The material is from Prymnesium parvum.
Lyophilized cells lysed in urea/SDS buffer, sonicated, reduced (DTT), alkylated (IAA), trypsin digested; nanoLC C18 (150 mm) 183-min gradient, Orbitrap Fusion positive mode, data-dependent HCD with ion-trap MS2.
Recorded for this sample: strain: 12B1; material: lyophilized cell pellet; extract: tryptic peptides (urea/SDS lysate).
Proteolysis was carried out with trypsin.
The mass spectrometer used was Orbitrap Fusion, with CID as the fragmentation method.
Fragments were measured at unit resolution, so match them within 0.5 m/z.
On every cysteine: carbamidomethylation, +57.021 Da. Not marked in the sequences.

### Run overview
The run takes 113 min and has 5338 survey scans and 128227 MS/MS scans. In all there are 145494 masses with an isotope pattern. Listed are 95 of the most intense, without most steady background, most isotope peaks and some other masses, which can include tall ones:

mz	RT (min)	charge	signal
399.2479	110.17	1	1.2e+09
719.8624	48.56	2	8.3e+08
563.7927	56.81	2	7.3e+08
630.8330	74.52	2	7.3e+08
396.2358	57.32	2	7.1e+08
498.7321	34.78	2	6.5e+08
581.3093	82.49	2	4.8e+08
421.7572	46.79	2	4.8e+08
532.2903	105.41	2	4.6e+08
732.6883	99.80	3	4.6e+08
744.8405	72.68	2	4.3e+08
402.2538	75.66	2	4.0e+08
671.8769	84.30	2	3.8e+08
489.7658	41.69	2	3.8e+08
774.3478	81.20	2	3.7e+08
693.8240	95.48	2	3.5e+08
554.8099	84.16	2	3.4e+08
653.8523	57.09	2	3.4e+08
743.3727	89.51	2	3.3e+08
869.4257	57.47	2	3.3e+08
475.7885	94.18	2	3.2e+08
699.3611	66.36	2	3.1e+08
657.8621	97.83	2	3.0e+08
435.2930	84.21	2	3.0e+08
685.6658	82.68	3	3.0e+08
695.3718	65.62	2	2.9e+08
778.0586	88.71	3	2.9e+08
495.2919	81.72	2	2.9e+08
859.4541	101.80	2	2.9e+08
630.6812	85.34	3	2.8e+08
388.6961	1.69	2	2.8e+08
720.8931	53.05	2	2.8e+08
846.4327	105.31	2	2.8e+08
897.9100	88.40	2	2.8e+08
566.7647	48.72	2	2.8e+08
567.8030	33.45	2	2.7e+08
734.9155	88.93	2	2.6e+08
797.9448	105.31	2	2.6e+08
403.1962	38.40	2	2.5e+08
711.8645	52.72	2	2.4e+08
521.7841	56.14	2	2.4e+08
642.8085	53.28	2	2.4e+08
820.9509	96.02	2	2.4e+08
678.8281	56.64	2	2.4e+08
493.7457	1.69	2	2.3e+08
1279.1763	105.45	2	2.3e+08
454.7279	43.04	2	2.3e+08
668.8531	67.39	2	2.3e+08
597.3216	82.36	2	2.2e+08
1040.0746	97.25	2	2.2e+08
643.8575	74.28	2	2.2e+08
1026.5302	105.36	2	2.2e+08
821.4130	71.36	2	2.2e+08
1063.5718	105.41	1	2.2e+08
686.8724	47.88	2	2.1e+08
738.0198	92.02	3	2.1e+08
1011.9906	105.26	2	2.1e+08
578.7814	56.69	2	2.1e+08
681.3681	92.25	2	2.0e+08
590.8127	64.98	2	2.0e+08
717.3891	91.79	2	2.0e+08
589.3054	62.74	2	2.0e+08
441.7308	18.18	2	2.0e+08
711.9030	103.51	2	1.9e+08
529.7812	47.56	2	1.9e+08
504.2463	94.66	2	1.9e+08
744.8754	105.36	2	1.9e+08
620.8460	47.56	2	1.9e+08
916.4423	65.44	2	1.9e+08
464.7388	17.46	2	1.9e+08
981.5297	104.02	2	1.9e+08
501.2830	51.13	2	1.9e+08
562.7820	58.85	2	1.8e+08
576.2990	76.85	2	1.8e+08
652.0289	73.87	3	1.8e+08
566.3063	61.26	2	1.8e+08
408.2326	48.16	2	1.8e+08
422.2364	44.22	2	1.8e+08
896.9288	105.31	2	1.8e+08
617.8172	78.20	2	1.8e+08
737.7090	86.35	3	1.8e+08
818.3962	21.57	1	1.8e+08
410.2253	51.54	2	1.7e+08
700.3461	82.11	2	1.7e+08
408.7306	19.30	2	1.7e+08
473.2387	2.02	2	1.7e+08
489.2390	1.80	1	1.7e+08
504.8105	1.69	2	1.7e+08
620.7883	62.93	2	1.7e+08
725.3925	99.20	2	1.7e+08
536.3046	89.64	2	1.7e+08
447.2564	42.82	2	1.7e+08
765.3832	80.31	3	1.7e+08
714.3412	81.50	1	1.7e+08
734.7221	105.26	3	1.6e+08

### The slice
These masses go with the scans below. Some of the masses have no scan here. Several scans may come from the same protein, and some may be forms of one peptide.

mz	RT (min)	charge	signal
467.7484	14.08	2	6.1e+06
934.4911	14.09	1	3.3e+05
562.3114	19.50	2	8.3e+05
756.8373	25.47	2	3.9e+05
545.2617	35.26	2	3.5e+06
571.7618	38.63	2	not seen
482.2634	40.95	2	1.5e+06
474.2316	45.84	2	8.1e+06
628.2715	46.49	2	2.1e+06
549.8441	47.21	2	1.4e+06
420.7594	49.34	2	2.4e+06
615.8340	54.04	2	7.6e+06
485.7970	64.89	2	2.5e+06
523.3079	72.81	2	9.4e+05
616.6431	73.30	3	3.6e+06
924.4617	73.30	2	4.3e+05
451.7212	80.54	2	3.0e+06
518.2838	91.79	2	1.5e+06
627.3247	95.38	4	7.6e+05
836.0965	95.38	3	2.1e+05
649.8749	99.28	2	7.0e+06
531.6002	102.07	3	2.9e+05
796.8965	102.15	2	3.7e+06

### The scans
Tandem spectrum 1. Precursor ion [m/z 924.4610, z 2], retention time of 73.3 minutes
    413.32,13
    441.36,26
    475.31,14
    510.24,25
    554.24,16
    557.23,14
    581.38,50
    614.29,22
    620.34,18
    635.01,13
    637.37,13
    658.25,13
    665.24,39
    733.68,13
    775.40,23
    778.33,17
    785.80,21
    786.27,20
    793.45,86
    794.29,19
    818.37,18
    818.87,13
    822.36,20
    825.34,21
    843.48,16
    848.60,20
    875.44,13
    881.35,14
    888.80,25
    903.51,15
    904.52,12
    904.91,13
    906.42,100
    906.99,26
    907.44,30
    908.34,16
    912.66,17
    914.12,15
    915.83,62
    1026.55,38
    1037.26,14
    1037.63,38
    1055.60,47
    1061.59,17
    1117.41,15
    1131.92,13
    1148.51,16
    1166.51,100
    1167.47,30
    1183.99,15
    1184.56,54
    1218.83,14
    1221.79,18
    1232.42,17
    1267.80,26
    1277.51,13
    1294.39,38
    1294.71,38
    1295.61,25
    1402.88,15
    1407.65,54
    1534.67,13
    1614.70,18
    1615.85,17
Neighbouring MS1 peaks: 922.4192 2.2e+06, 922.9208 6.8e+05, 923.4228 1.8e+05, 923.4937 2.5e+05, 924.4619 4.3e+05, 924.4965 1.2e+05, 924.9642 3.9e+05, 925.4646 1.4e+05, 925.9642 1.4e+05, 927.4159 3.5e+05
Assigned peaks: {"y4": 510.24, "y5": 581.38, "y7": 793.45, "y9": 1037.63, "y10": 1166.51, "y11": 1294.71, "y12": 1407.65, "y14++": 818.37, "b4": 441.36, "b5": 554.24, "b9": 1055.60, "b11": 1267.80, "b14": 1614.70, "y7-H2O": 775.40, "y10-H2O": 1148.51, "a4": 413.32, "precursor-H2O++": 915.83, "y7 13C": 794.29, "y10 13C": 1167.47, "y11 13C": 1295.61, "b14 13C": 1615.85}
Top candidate: IVEVLKEDEPDAFESK
Probability correct: 99%
Source protein: Uncharacterized protein (AB1Y20_004969, A0AB34J568)

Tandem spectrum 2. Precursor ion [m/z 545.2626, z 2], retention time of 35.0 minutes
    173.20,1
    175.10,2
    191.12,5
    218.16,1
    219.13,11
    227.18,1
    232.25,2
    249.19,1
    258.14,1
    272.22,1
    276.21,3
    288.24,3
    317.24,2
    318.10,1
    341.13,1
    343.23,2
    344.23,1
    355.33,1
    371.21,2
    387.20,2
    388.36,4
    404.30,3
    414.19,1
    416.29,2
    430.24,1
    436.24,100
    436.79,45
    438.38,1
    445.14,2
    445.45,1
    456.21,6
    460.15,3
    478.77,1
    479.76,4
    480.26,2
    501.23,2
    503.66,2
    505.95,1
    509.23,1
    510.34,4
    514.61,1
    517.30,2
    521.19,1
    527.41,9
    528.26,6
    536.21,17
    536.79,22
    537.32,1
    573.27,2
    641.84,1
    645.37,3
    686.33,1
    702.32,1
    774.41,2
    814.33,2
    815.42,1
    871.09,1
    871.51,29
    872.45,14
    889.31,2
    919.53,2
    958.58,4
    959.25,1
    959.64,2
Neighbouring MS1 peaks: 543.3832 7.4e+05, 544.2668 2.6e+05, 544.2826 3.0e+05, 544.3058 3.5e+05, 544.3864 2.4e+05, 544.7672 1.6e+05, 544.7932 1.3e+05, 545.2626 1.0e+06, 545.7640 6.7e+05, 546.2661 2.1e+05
Assigned peaks: {"y2": 276.21, "y3": 404.30, "y4": 517.30, "y5": 645.37, "y7": 871.51, "y7++": 436.24, "y8": 958.58, "y8++": 479.76, "b2": 219.13, "a2": 191.12, "a3": 288.24, "precursor-H2O++": 536.21, "y7 13C": 872.45}
Top candidate: MSPEQLQEK
Probability correct: 99%
Source protein: Uncharacterized protein (AB1Y20_004969, A0AB34J568)

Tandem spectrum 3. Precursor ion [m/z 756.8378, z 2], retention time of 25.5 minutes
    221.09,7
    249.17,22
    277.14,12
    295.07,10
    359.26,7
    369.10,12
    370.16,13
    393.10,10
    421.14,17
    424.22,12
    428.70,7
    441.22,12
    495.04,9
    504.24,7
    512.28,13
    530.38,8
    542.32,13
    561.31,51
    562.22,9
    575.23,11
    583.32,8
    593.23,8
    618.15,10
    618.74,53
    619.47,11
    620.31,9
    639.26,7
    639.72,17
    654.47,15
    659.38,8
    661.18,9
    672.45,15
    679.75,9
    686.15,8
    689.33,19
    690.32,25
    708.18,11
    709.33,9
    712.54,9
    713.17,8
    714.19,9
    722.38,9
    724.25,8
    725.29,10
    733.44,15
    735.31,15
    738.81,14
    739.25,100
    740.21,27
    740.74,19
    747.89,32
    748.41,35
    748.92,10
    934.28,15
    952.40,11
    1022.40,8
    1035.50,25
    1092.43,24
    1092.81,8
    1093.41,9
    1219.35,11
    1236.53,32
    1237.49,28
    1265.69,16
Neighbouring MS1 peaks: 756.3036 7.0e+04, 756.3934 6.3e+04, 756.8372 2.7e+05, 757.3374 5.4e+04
Assigned peaks: {"y4": 504.24, "y5": 561.31, "y6": 689.33, "y9": 1035.50, "y10": 1092.43, "y12": 1236.53, "y12++": 618.74, "b2": 277.14, "b4": 421.14, "b9": 952.40, "y3-NH3": 359.26, "b7-H2O": 735.31, "b9-H2O": 934.28, "a2": 249.17, "a7": 725.29, "precursor-H2O++": 747.89, "y5 13C": 562.22, "y12 13C": 1237.49}
Top candidate: YLGSGCDAQGQQTK
Probability correct: 99%
Source protein: Uncharacterized protein (AB1Y20_017079, A0AB34IBL4)

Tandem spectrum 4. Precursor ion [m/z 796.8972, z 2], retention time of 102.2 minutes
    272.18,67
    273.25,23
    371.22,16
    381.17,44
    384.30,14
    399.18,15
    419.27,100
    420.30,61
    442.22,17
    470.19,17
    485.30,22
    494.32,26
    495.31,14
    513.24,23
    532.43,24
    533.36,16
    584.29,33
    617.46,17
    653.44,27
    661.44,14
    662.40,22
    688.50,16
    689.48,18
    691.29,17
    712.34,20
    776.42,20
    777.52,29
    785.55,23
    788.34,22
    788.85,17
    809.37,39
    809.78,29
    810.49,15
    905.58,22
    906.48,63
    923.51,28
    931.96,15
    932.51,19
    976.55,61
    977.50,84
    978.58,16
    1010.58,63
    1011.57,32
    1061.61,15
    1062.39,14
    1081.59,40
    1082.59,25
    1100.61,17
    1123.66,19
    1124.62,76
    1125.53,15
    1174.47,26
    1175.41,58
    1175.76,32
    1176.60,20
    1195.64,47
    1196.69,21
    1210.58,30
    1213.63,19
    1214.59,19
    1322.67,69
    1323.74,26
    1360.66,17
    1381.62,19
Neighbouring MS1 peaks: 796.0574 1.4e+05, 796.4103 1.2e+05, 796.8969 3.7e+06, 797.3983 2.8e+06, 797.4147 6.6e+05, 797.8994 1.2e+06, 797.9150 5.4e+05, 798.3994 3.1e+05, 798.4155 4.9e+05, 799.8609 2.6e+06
Assigned peaks: {"y2": 272.18, "y3": 419.27, "y4": 532.43, "y5": 661.44, "y6": 776.42, "y7": 905.58, "y8": 976.55, "y9": 1123.66, "y11++": 662.40, "b4": 399.18, "b5": 470.19, "b6": 617.46, "b7": 688.50, "b9": 932.51, "b10": 1061.61, "b11": 1174.47, "b4-H2O": 381.17, "a4": 371.22, "a5": 442.22}
Top candidate: VLGEAFAEDEIFPR
Probability correct: 99%
Source protein: Uncharacterized protein (AB1Y20_004969, A0AB34J568)

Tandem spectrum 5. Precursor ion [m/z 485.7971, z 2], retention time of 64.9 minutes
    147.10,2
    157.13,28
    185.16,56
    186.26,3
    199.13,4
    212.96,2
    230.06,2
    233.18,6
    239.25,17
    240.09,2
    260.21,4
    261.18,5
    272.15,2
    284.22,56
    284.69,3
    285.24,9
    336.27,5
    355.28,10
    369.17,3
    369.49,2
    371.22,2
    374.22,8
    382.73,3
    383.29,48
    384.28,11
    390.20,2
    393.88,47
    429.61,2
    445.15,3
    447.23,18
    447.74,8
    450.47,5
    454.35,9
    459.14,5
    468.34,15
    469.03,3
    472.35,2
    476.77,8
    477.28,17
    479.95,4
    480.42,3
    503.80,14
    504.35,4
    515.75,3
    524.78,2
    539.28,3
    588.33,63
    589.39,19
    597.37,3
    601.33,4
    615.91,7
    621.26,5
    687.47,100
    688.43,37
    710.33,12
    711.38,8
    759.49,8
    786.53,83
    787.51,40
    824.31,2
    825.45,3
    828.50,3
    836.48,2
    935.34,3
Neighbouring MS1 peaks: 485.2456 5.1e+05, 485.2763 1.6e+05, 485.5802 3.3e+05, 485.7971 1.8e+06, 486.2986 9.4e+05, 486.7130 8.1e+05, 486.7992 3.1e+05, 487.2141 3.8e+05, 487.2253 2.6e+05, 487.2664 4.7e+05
Assigned peaks: {"y1": 147.10, "y2": 260.21, "y3": 374.22, "y5": 588.33, "y6": 687.47, "y7": 786.53, "y7++": 393.88, "b2": 185.16, "b3": 284.22, "b4": 383.29, "b6": 597.37, "b7": 711.38, "y4-NH3": 472.35, "a2": 157.13, "a4": 355.28, "a5": 454.35, "precursor-H2O++": 476.77, "b4 13C": 384.28, "y5 13C": 589.39, "y6 13C": 688.43, "y7 13C": 787.51}
Top candidate: ALVVVDNLK
Probability correct: 99%
Source protein: Uncharacterized protein (AB1Y20_004969, A0AB34J568)

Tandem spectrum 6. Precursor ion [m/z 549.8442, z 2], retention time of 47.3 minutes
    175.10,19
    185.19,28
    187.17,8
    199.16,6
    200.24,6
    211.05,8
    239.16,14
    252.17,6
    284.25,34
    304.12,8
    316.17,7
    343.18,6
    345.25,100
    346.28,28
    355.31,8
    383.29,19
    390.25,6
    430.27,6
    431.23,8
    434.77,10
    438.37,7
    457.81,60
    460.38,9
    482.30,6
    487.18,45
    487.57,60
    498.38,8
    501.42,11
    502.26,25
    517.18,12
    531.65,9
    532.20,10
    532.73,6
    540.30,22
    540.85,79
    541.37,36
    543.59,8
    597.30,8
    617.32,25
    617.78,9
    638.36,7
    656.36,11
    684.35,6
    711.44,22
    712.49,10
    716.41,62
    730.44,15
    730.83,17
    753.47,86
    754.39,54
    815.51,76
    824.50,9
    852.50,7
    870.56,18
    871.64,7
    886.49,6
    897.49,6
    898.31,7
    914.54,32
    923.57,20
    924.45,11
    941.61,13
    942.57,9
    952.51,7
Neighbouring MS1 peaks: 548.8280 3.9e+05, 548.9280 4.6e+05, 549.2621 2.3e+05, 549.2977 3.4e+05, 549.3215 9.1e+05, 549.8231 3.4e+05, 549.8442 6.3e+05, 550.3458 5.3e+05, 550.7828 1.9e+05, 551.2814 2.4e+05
Relative to scan 5, the neutral mass is about 128.09 Da heavier. Shared peaks include that scan's b2, b3, b4, b6 and b7. Moved by the same mass, divided by the ion's charge: scan 5's y3 to 502.26 (y4 here), y5 to 716.41 (y6 here), y6 to 815.51 (y7 here), y7 to 914.54 (y8 here), y7++ to 457.81 (y8++ here).
Assigned peaks: {"y4": 502.26, "y5": 617.32, "y6": 716.41, "y7": 815.51, "y8": 914.54, "y8++": 457.81, "b2": 185.19, "b3": 284.25, "b4": 383.29, "b5": 482.30, "b6": 597.30, "b7": 711.44, "b8": 824.50, "b9": 952.51, "y8-NH3": 897.49, "a4": 355.31, "precursor-H2O++": 540.85, "b7 13C": 712.49}
Top candidate: ALVVVDNLKK
Probability correct: 99%
Source protein: Uncharacterized protein (AB1Y20_004969, A0AB34J568)

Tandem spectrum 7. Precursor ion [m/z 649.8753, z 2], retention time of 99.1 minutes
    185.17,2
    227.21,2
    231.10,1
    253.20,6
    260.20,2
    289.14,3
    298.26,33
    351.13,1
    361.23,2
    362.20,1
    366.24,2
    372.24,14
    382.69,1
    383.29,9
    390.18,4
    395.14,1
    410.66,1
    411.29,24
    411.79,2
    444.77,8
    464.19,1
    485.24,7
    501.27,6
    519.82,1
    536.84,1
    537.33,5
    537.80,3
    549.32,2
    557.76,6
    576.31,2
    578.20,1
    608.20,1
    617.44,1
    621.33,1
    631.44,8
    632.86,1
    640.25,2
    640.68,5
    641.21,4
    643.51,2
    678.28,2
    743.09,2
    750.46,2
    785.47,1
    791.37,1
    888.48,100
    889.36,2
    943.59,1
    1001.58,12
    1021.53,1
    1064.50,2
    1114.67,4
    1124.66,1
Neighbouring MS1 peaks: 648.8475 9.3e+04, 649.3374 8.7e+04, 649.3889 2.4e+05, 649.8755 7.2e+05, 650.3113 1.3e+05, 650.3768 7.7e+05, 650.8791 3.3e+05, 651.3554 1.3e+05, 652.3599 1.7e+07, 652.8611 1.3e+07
Assigned peaks: {"y4": 549.32, "y7": 888.48, "y7++": 444.77, "y8": 1001.58, "y8++": 501.27, "y9": 1114.67, "y9++": 557.76, "b3": 298.26, "b4": 411.29, "y3-NH3": 372.24, "a4": 383.29, "y7 13C": 889.36}
Top candidate: ALLLPLECTIR
Probability correct: 99%
Source protein: Uncharacterized protein (AB1Y20_004969, A0AB34J568)

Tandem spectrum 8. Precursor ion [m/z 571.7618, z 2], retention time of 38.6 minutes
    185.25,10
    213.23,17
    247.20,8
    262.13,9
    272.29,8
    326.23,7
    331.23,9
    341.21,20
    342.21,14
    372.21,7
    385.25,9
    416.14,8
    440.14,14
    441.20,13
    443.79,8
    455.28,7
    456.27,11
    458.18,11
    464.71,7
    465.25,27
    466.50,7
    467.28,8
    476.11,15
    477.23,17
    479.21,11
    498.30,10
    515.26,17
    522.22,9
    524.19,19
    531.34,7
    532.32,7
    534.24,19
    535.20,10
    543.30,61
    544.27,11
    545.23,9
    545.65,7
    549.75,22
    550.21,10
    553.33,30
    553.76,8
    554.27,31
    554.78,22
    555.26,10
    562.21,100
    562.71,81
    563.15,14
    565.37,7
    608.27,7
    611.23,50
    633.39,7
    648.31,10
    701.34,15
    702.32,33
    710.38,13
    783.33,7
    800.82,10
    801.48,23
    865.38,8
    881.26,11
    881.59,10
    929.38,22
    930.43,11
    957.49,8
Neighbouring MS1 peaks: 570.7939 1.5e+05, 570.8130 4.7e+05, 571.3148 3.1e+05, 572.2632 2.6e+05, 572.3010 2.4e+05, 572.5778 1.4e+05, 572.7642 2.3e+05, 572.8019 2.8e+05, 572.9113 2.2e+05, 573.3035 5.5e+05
Assigned peaks: {"y3": 467.28, "y4": 524.19, "y5": 611.23, "y6": 710.38, "y8": 881.26, "y9++": 498.30, "b2": 262.13, "b4-NH3": 416.14, "b5-NH3": 515.26, "precursor-H2O++": 562.71}
Top candidate: FNGNVSGEYR
Probability correct: 99%
Source protein: LamG-like jellyroll fold domain-containing protein (AB1Y20_011742, A0AB34II36)

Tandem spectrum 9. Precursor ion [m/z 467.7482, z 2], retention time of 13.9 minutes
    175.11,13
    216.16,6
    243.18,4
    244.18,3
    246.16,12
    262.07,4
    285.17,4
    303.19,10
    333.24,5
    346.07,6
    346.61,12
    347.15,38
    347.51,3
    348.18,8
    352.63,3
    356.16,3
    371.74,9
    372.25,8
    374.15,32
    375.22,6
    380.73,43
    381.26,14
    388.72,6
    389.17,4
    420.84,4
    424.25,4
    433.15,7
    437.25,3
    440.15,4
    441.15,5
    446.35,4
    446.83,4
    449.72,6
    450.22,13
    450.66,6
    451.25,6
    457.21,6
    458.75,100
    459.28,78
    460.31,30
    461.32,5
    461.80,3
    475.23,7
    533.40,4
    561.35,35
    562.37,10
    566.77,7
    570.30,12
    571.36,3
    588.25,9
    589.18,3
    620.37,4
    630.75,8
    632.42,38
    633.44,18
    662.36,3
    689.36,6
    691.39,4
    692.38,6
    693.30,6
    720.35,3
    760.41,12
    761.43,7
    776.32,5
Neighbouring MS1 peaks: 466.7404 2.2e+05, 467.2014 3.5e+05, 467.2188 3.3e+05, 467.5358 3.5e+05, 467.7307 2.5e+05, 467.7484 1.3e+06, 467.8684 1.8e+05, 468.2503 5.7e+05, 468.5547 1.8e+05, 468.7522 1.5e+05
Assigned peaks: {"y2": 246.16, "y3": 347.15, "y4": 460.31, "y5": 561.35, "y6": 632.42, "y7++": 380.73, "b3": 303.19, "b4": 374.15, "b5": 475.23, "b6": 588.25, "b7": 689.36, "y7-H2O++": 371.74, "b3-H2O": 285.17, "b4-H2O": 356.16, "b5-H2O": 457.21, "b6-H2O": 570.30, "b2 or y1": 175.11, "y7 or b8": 760.41, "precursor-H2O++": 458.75, "b4 13C": 375.22, "y4 13C": 461.32, "y5 13C": 562.37, "b6 13C": 589.18, "y6 13C": 633.44}
Top candidate: SSQATITAR
Probability correct: 99%
Source protein: Uncharacterized protein (AB1Y20_004969, A0AB34J568)

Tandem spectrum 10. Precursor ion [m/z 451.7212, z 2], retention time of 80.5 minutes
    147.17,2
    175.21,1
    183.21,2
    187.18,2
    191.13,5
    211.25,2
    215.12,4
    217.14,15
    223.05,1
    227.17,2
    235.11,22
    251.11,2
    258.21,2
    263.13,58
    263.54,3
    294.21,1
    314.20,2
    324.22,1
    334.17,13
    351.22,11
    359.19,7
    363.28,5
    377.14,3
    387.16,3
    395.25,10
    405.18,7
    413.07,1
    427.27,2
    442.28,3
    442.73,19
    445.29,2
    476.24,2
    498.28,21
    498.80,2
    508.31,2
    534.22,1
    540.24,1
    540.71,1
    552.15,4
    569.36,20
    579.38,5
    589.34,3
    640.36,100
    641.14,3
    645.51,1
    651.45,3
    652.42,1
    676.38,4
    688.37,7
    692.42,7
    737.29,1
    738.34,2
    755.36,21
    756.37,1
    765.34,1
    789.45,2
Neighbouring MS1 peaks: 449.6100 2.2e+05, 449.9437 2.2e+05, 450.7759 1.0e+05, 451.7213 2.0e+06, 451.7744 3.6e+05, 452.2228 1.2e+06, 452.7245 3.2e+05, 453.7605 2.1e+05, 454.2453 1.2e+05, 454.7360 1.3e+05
Assigned peaks: {"y1": 147.17, "y3": 351.22, "y4": 498.28, "y5": 569.36, "y6": 640.36, "y7": 755.36, "b2": 263.13, "b3": 334.17, "b4": 405.18, "b4-H2O": 387.16, "a2": 235.11, "precursor-H2O++": 442.73}
Top candidate: FDAAFGFK
Probability correct: 99%
Source protein: Uncharacterized protein (AB1Y20_004969, A0AB34J568)

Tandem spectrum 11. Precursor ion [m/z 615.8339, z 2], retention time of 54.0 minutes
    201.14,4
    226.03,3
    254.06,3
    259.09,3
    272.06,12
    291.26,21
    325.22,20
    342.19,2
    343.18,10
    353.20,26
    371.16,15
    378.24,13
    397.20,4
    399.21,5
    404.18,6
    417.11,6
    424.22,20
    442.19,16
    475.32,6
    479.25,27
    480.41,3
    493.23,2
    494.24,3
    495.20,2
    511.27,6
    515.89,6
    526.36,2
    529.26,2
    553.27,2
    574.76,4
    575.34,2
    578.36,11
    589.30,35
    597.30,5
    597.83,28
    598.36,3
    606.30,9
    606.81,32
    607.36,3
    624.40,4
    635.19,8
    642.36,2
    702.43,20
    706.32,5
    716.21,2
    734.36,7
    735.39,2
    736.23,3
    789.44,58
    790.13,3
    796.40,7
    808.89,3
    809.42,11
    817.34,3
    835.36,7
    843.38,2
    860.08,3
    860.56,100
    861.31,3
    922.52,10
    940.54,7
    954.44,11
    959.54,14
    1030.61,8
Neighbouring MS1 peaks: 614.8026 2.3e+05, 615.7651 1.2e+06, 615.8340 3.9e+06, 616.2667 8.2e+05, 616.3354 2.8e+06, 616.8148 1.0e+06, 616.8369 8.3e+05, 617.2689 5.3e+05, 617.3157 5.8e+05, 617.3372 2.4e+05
Assigned peaks: {"y3": 291.26, "y4": 404.18, "y5": 475.32, "y6": 589.30, "y7": 702.43, "y8": 789.44, "y9": 860.56, "y10": 959.54, "y11": 1030.61, "y11++": 515.89, "b2": 201.14, "b3": 272.06, "b4": 371.16, "b5": 442.19, "b6": 529.26, "b7": 642.36, "b10": 940.54, "y9-NH3": 843.38, "b3-H2O": 254.06, "b4-H2O": 353.20, "b5-H2O": 424.22, "b6-H2O": 511.27, "b7-H2O": 624.40, "b9-H2O": 809.42, "b10-H2O": 922.52, "a4": 343.18, "precursor-H2O++": 606.81}
Top candidate: EAAVASINAIGSK
Probability correct: 99%
Source protein: Uncharacterized protein (AB1Y20_004969, A0AB34J568)

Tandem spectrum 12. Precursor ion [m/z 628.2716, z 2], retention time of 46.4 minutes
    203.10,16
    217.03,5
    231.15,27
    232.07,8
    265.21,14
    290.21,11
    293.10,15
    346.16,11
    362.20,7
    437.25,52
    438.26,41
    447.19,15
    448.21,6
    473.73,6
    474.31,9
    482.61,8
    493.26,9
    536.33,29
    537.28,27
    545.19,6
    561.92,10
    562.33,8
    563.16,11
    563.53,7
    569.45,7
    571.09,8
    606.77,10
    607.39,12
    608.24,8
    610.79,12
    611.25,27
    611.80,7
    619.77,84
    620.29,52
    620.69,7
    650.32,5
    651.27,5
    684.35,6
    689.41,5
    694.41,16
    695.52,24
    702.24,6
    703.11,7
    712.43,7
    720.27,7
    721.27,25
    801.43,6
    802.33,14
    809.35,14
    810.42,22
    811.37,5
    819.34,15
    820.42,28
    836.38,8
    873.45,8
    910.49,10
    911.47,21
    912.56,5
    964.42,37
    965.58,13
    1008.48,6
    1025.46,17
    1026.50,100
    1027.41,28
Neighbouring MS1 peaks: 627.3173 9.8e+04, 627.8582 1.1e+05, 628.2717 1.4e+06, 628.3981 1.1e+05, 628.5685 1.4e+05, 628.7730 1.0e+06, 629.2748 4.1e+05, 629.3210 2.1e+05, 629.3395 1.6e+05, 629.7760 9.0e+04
Assigned peaks: {"y2": 290.21, "y3": 437.25, "y4": 536.33, "y5": 607.39, "y6": 694.41, "y7": 809.35, "y8": 910.49, "y9": 1025.46, "b2": 231.15, "b3": 346.16, "b4": 447.19, "b5": 562.33, "b7": 720.27, "b8": 819.34, "y9-NH3": 1008.48, "b5-NH3": 545.19, "b7-H2O": 702.24, "b8-H2O": 801.43, "a2": 203.10, "precursor-H2O++": 619.77, "b4 13C": 448.21}
Top candidate: TEDTDSAVFDR
Probability correct: 99%
Source protein: 3-hydroxyacyl-CoA dehydrogenase (AB1Y20_015011, A0AB34JVU8)

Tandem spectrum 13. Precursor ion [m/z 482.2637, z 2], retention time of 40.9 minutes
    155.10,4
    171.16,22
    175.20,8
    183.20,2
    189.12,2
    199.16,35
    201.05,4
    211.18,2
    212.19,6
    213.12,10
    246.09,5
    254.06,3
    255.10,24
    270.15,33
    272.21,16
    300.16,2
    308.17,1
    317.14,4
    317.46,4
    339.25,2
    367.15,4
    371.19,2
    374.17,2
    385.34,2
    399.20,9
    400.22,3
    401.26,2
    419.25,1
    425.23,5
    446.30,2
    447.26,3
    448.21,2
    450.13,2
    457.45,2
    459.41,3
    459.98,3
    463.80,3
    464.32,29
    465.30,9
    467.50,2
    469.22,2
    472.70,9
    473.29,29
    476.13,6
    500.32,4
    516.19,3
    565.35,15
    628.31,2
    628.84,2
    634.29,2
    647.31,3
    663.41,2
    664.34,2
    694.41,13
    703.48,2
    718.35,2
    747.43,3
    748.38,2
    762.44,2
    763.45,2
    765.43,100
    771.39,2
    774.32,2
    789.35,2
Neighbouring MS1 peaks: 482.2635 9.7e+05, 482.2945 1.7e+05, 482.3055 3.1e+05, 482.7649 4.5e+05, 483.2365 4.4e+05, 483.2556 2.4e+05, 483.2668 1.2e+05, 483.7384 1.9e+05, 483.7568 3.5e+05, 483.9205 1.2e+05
Assigned peaks: {"y1": 175.20, "y2": 246.09, "y3": 317.14, "y4": 464.32, "y5": 565.35, "y6": 694.41, "y7": 765.43, "b2": 199.16, "b3": 270.15, "b4": 399.20, "b5": 500.32, "b6": 647.31, "b7": 718.35, "y4-H2O": 446.30, "y4-NH3": 447.26, "y7-H2O": 747.43, "a2": 171.16, "precursor-H2O++": 473.29, "b4 13C": 400.22, "y4 13C": 465.30}
Top candidate: VVAETFAAR
Probability correct: 99%
Source protein: Uncharacterized protein (AB1Y20_017885, A0AB34JN32)

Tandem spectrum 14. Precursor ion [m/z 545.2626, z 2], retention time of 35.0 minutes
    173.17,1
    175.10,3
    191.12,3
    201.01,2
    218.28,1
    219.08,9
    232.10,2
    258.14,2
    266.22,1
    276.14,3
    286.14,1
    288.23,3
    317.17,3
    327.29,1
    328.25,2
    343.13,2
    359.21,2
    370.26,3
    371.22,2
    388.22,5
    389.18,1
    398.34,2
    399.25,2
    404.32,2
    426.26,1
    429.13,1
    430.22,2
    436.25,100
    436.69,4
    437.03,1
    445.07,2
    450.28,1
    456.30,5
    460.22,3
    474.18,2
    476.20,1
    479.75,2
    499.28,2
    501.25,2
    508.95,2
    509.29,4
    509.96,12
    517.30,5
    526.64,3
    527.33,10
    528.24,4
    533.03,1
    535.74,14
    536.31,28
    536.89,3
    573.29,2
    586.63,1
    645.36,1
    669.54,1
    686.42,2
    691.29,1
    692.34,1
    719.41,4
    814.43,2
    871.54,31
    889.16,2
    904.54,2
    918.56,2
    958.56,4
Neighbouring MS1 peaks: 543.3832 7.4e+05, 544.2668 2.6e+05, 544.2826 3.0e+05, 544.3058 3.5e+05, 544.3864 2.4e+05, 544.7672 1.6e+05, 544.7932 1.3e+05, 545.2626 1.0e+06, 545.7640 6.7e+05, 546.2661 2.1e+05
The same precursor as scan 2 and at about the same time. Shared peaks include scan 2's b2, y2, y4, y7, y7++, y8 and y8++.
Assigned peaks: {"y2": 276.14, "y4": 517.30, "y7": 871.54, "y7++": 436.25, "y8": 958.56, "y8++": 479.75, "b2": 219.08, "b4": 445.07, "b5": 573.29, "b7": 814.43, "y2-H2O": 258.14, "a2": 191.12, "a3": 288.23, "precursor-H2O++": 536.31}
Top candidate: MSPEQLQEK
Probability correct: 99%
Source protein: Uncharacterized protein (AB1Y20_004969, A0AB34J568)

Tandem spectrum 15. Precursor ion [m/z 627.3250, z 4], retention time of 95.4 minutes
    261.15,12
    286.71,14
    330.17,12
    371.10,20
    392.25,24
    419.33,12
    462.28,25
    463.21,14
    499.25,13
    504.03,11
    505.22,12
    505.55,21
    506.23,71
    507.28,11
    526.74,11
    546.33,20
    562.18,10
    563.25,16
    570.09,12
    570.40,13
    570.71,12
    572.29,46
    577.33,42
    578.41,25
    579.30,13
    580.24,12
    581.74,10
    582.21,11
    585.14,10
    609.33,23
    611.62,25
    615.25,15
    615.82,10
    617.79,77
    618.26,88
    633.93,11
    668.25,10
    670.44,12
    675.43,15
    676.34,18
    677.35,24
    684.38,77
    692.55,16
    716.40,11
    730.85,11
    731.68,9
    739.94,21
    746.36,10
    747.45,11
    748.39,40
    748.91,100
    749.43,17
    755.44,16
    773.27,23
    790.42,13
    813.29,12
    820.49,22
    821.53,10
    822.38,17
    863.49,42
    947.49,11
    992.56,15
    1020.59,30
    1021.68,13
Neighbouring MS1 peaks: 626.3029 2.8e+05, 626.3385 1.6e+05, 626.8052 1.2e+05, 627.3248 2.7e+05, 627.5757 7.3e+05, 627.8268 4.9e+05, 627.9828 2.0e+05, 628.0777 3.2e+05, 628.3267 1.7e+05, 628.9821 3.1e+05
Assigned peaks: {"y4": 572.29, "y6": 716.40, "y10++": 577.33, "y11++": 633.93, "y12++": 684.38, "y13++": 748.91, "y14++": 822.38, "b9": 863.49, "b10++": 506.23, "b11++": 570.40, "b13++": 677.35, "b14++": 755.44, "b6-H2O": 546.33, "b7-NH3": 618.26, "b10-H2O": 992.56}
Top candidate: VAGAHQADLFETLRPLAGSPNWR
Probability correct: 90%
Source protein: Uncharacterized protein (AB1Y20_004969, A0AB34J568)

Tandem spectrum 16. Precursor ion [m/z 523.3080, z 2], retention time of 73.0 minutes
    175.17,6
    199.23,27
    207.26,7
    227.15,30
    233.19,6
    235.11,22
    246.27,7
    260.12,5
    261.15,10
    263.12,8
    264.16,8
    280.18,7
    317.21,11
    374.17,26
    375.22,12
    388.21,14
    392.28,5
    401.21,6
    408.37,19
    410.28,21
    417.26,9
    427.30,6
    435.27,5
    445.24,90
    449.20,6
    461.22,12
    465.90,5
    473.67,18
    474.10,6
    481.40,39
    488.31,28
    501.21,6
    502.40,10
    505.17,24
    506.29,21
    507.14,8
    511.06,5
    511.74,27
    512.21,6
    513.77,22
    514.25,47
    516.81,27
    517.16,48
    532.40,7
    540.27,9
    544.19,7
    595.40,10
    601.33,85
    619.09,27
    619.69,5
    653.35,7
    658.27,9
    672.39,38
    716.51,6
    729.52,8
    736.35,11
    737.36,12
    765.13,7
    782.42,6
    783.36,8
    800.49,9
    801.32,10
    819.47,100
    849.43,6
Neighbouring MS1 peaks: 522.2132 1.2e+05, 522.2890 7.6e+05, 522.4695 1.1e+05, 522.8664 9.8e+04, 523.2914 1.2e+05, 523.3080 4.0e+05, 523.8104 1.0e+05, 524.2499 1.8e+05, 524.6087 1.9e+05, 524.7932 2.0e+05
Assigned peaks: {"y1": 175.17, "y2": 246.27, "y3": 317.21, "y4": 388.21, "y7": 601.33, "y8": 672.39, "y9": 819.47, "y9++": 410.28, "b2": 227.15, "b3": 374.17, "b5": 502.40, "b7": 658.27, "b8": 729.52, "b9": 800.49, "b4-H2O": 427.30, "b9-H2O": 782.42, "a2": 199.23, "a4": 417.26, "y5 or b4": 445.24, "precursor-H2O++": 514.25}
Top candidate: LIFAGVGAAAR
Probability correct: 99%
Source protein: Sugar transporter SWEET1 (AB1Y20_010670, A0AB34IPE2)

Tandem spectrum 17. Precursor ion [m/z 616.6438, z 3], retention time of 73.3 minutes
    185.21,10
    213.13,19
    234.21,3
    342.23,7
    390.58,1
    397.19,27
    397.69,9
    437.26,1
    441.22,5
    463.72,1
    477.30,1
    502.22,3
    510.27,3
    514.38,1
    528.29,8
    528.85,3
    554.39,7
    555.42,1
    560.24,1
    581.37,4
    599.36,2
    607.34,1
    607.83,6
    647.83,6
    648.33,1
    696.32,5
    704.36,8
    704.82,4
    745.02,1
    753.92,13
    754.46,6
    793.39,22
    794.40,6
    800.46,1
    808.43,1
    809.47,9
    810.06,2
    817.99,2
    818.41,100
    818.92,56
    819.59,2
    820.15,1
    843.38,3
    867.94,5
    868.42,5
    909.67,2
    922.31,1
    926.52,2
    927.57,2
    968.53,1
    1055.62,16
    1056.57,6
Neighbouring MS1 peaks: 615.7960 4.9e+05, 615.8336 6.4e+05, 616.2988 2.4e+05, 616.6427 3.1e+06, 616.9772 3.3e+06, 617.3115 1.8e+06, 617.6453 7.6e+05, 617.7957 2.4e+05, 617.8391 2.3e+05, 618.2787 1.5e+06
The same neutral mass as scan 1, in a different charge state and at about the same time. Shared peaks include scan 1's b4, b5, b9, y4, y5, y7 and y14++.
Assigned peaks: {"y2": 234.21, "y4": 510.27, "y5": 581.37, "y6": 696.32, "y7": 793.39, "y7++": 397.19, "y11++": 647.83, "y12++": 704.36, "y13++": 753.92, "y14++": 818.41, "y15++": 868.42, "b2": 213.13, "b3": 342.23, "b4": 441.22, "b5": 554.39, "b8": 926.52, "b9": 1055.62, "b9++": 528.29, "y14-H2O++": 809.47, "a2": 185.21, "b5 13C": 555.42, "b9 13C": 1056.57}
Top candidate: IVEVLKEDEPDAFESK
Probability correct: 99%
Source protein: Uncharacterized protein (AB1Y20_004969, A0AB34J568)

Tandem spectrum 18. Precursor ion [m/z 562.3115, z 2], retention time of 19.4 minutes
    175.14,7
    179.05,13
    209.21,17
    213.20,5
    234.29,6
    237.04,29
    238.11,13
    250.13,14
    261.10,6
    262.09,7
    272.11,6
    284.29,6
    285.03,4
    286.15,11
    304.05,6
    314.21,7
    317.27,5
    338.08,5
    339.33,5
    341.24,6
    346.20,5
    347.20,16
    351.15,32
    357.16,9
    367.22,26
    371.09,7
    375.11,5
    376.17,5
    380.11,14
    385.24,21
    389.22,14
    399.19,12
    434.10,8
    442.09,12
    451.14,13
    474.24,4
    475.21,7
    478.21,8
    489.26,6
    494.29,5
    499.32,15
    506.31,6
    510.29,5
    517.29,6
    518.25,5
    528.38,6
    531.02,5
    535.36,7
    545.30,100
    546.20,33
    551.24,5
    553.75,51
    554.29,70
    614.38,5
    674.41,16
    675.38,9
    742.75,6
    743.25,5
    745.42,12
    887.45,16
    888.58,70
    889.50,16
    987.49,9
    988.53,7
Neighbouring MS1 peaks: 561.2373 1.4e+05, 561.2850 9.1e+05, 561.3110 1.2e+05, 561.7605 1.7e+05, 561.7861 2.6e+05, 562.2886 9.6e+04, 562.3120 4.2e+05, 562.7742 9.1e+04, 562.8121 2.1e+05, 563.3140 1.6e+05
Assigned peaks: {"y2": 261.10, "y3": 375.11, "y4": 474.24, "y5": 545.30, "y8": 887.45, "b2": 237.04, "b3": 338.08, "b4": 451.14, "y3-H2O": 357.16, "a2": 209.21, "a5": 551.24, "precursor-NH3++": 554.29, "y5 13C": 546.20}
Top candidate: HVTLQAVNNK
Probability correct: 99%
Source protein: Uncharacterized protein (AB1Y20_017885, A0AB34JN32)

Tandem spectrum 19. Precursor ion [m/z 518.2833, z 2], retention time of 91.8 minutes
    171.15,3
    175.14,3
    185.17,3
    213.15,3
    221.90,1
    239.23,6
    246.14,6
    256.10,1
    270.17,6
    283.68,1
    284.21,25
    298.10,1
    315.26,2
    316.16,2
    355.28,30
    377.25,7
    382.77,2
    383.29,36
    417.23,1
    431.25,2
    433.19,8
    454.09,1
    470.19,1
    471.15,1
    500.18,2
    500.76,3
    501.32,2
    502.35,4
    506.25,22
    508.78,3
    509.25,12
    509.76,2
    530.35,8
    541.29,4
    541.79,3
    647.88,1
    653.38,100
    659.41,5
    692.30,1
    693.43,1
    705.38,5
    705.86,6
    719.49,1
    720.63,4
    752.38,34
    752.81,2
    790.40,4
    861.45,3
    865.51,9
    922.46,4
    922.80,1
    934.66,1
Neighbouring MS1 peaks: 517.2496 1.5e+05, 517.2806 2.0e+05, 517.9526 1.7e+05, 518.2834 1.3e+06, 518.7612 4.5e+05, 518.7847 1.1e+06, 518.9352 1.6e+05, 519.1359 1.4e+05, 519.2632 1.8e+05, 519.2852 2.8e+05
Assigned peaks: {"y1": 175.14, "y2": 246.14, "y3": 377.25, "y4": 506.25, "y5": 653.38, "y6": 752.38, "y7": 865.51, "y7++": 433.19, "y8": 922.46, "b2": 171.15, "b3": 284.21, "b4": 383.29, "b5": 530.35, "b6": 659.41, "b7": 790.40, "b8": 861.45, "a4": 355.28, "a5": 502.35, "precursor-H2O++": 509.25}
Top candidate: LGLVFEMAR
Probability correct: 99%
Source protein: Uncharacterized protein (AB1Y20_004969, A0AB34J568)

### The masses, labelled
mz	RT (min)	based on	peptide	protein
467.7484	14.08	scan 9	SSQATITAR	Uncharacterized protein (A0AB34J568)
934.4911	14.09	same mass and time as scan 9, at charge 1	SSQATITAR	Uncharacterized protein (A0AB34J568)
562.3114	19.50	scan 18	HVTLQAVNNK	Uncharacterized protein (A0AB34JN32)
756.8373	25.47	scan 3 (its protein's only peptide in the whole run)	YLGSGCDAQGQQTK	Uncharacterized protein (A0AB34IBL4) (rests on one peptide)
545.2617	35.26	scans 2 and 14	MSPEQLQEK	Uncharacterized protein (A0AB34J568)
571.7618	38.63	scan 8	FNGNVSGEYR	LamG-like jellyroll fold domain-containing protein (A0AB34II36)
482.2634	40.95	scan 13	VVAETFAAR	Uncharacterized protein (A0AB34JN32)
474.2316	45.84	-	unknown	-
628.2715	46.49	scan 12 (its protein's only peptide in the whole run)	TEDTDSAVFDR	3-hydroxyacyl-CoA dehydrogenase (A0AB34JVU8) (rests on one peptide)
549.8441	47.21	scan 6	ALVVVDNLKK	Uncharacterized protein (A0AB34J568)
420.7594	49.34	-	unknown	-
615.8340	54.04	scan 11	EAAVASINAIGSK	Uncharacterized protein (A0AB34J568)
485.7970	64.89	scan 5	ALVVVDNLK	Uncharacterized protein (A0AB34J568)
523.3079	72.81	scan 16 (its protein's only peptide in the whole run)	LIFAGVGAAAR	Sugar transporter SWEET1 (A0AB34IPE2) (rests on one peptide)
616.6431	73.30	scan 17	IVEVLKEDEPDAFESK	Uncharacterized protein (A0AB34J568)
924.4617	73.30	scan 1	IVEVLKEDEPDAFESK	Uncharacterized protein (A0AB34J568)
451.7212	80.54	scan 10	FDAAFGFK	Uncharacterized protein (A0AB34J568)
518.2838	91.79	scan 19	LGLVFEMAR	Uncharacterized protein (A0AB34J568)
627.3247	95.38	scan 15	VAGAHQADLFETLRPLAGSPNWR	Uncharacterized protein (A0AB34J568)
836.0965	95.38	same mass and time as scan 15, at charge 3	VAGAHQADLFETLRPLAGSPNWR	Uncharacterized protein (A0AB34J568)
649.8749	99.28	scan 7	ALLLPLECTIR	Uncharacterized protein (A0AB34J568)
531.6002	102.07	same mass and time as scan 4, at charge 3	VLGEAFAEDEIFPR	Uncharacterized protein (A0AB34J568)
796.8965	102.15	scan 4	VLGEAFAEDEIFPR	Uncharacterized protein (A0AB34J568)

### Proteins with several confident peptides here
- Scans 1, 2, 4, 5, 6, 7, 9, 10, 11, 14, 15, 17 and 19: 11 peptides of Uncharacterized protein (AB1Y20_004969, A0AB34J568). These scans cover residues 23-32, 103-124, 336-349, 352-362, 420-442, 454-477, 590-598 and 655-663 of its 665 residues.
- Scans 13 and 18: 2 peptides of Uncharacterized protein (AB1Y20_017885, A0AB34JN32). These scans cover residues 21-30 and 70-78 of its 161 residues.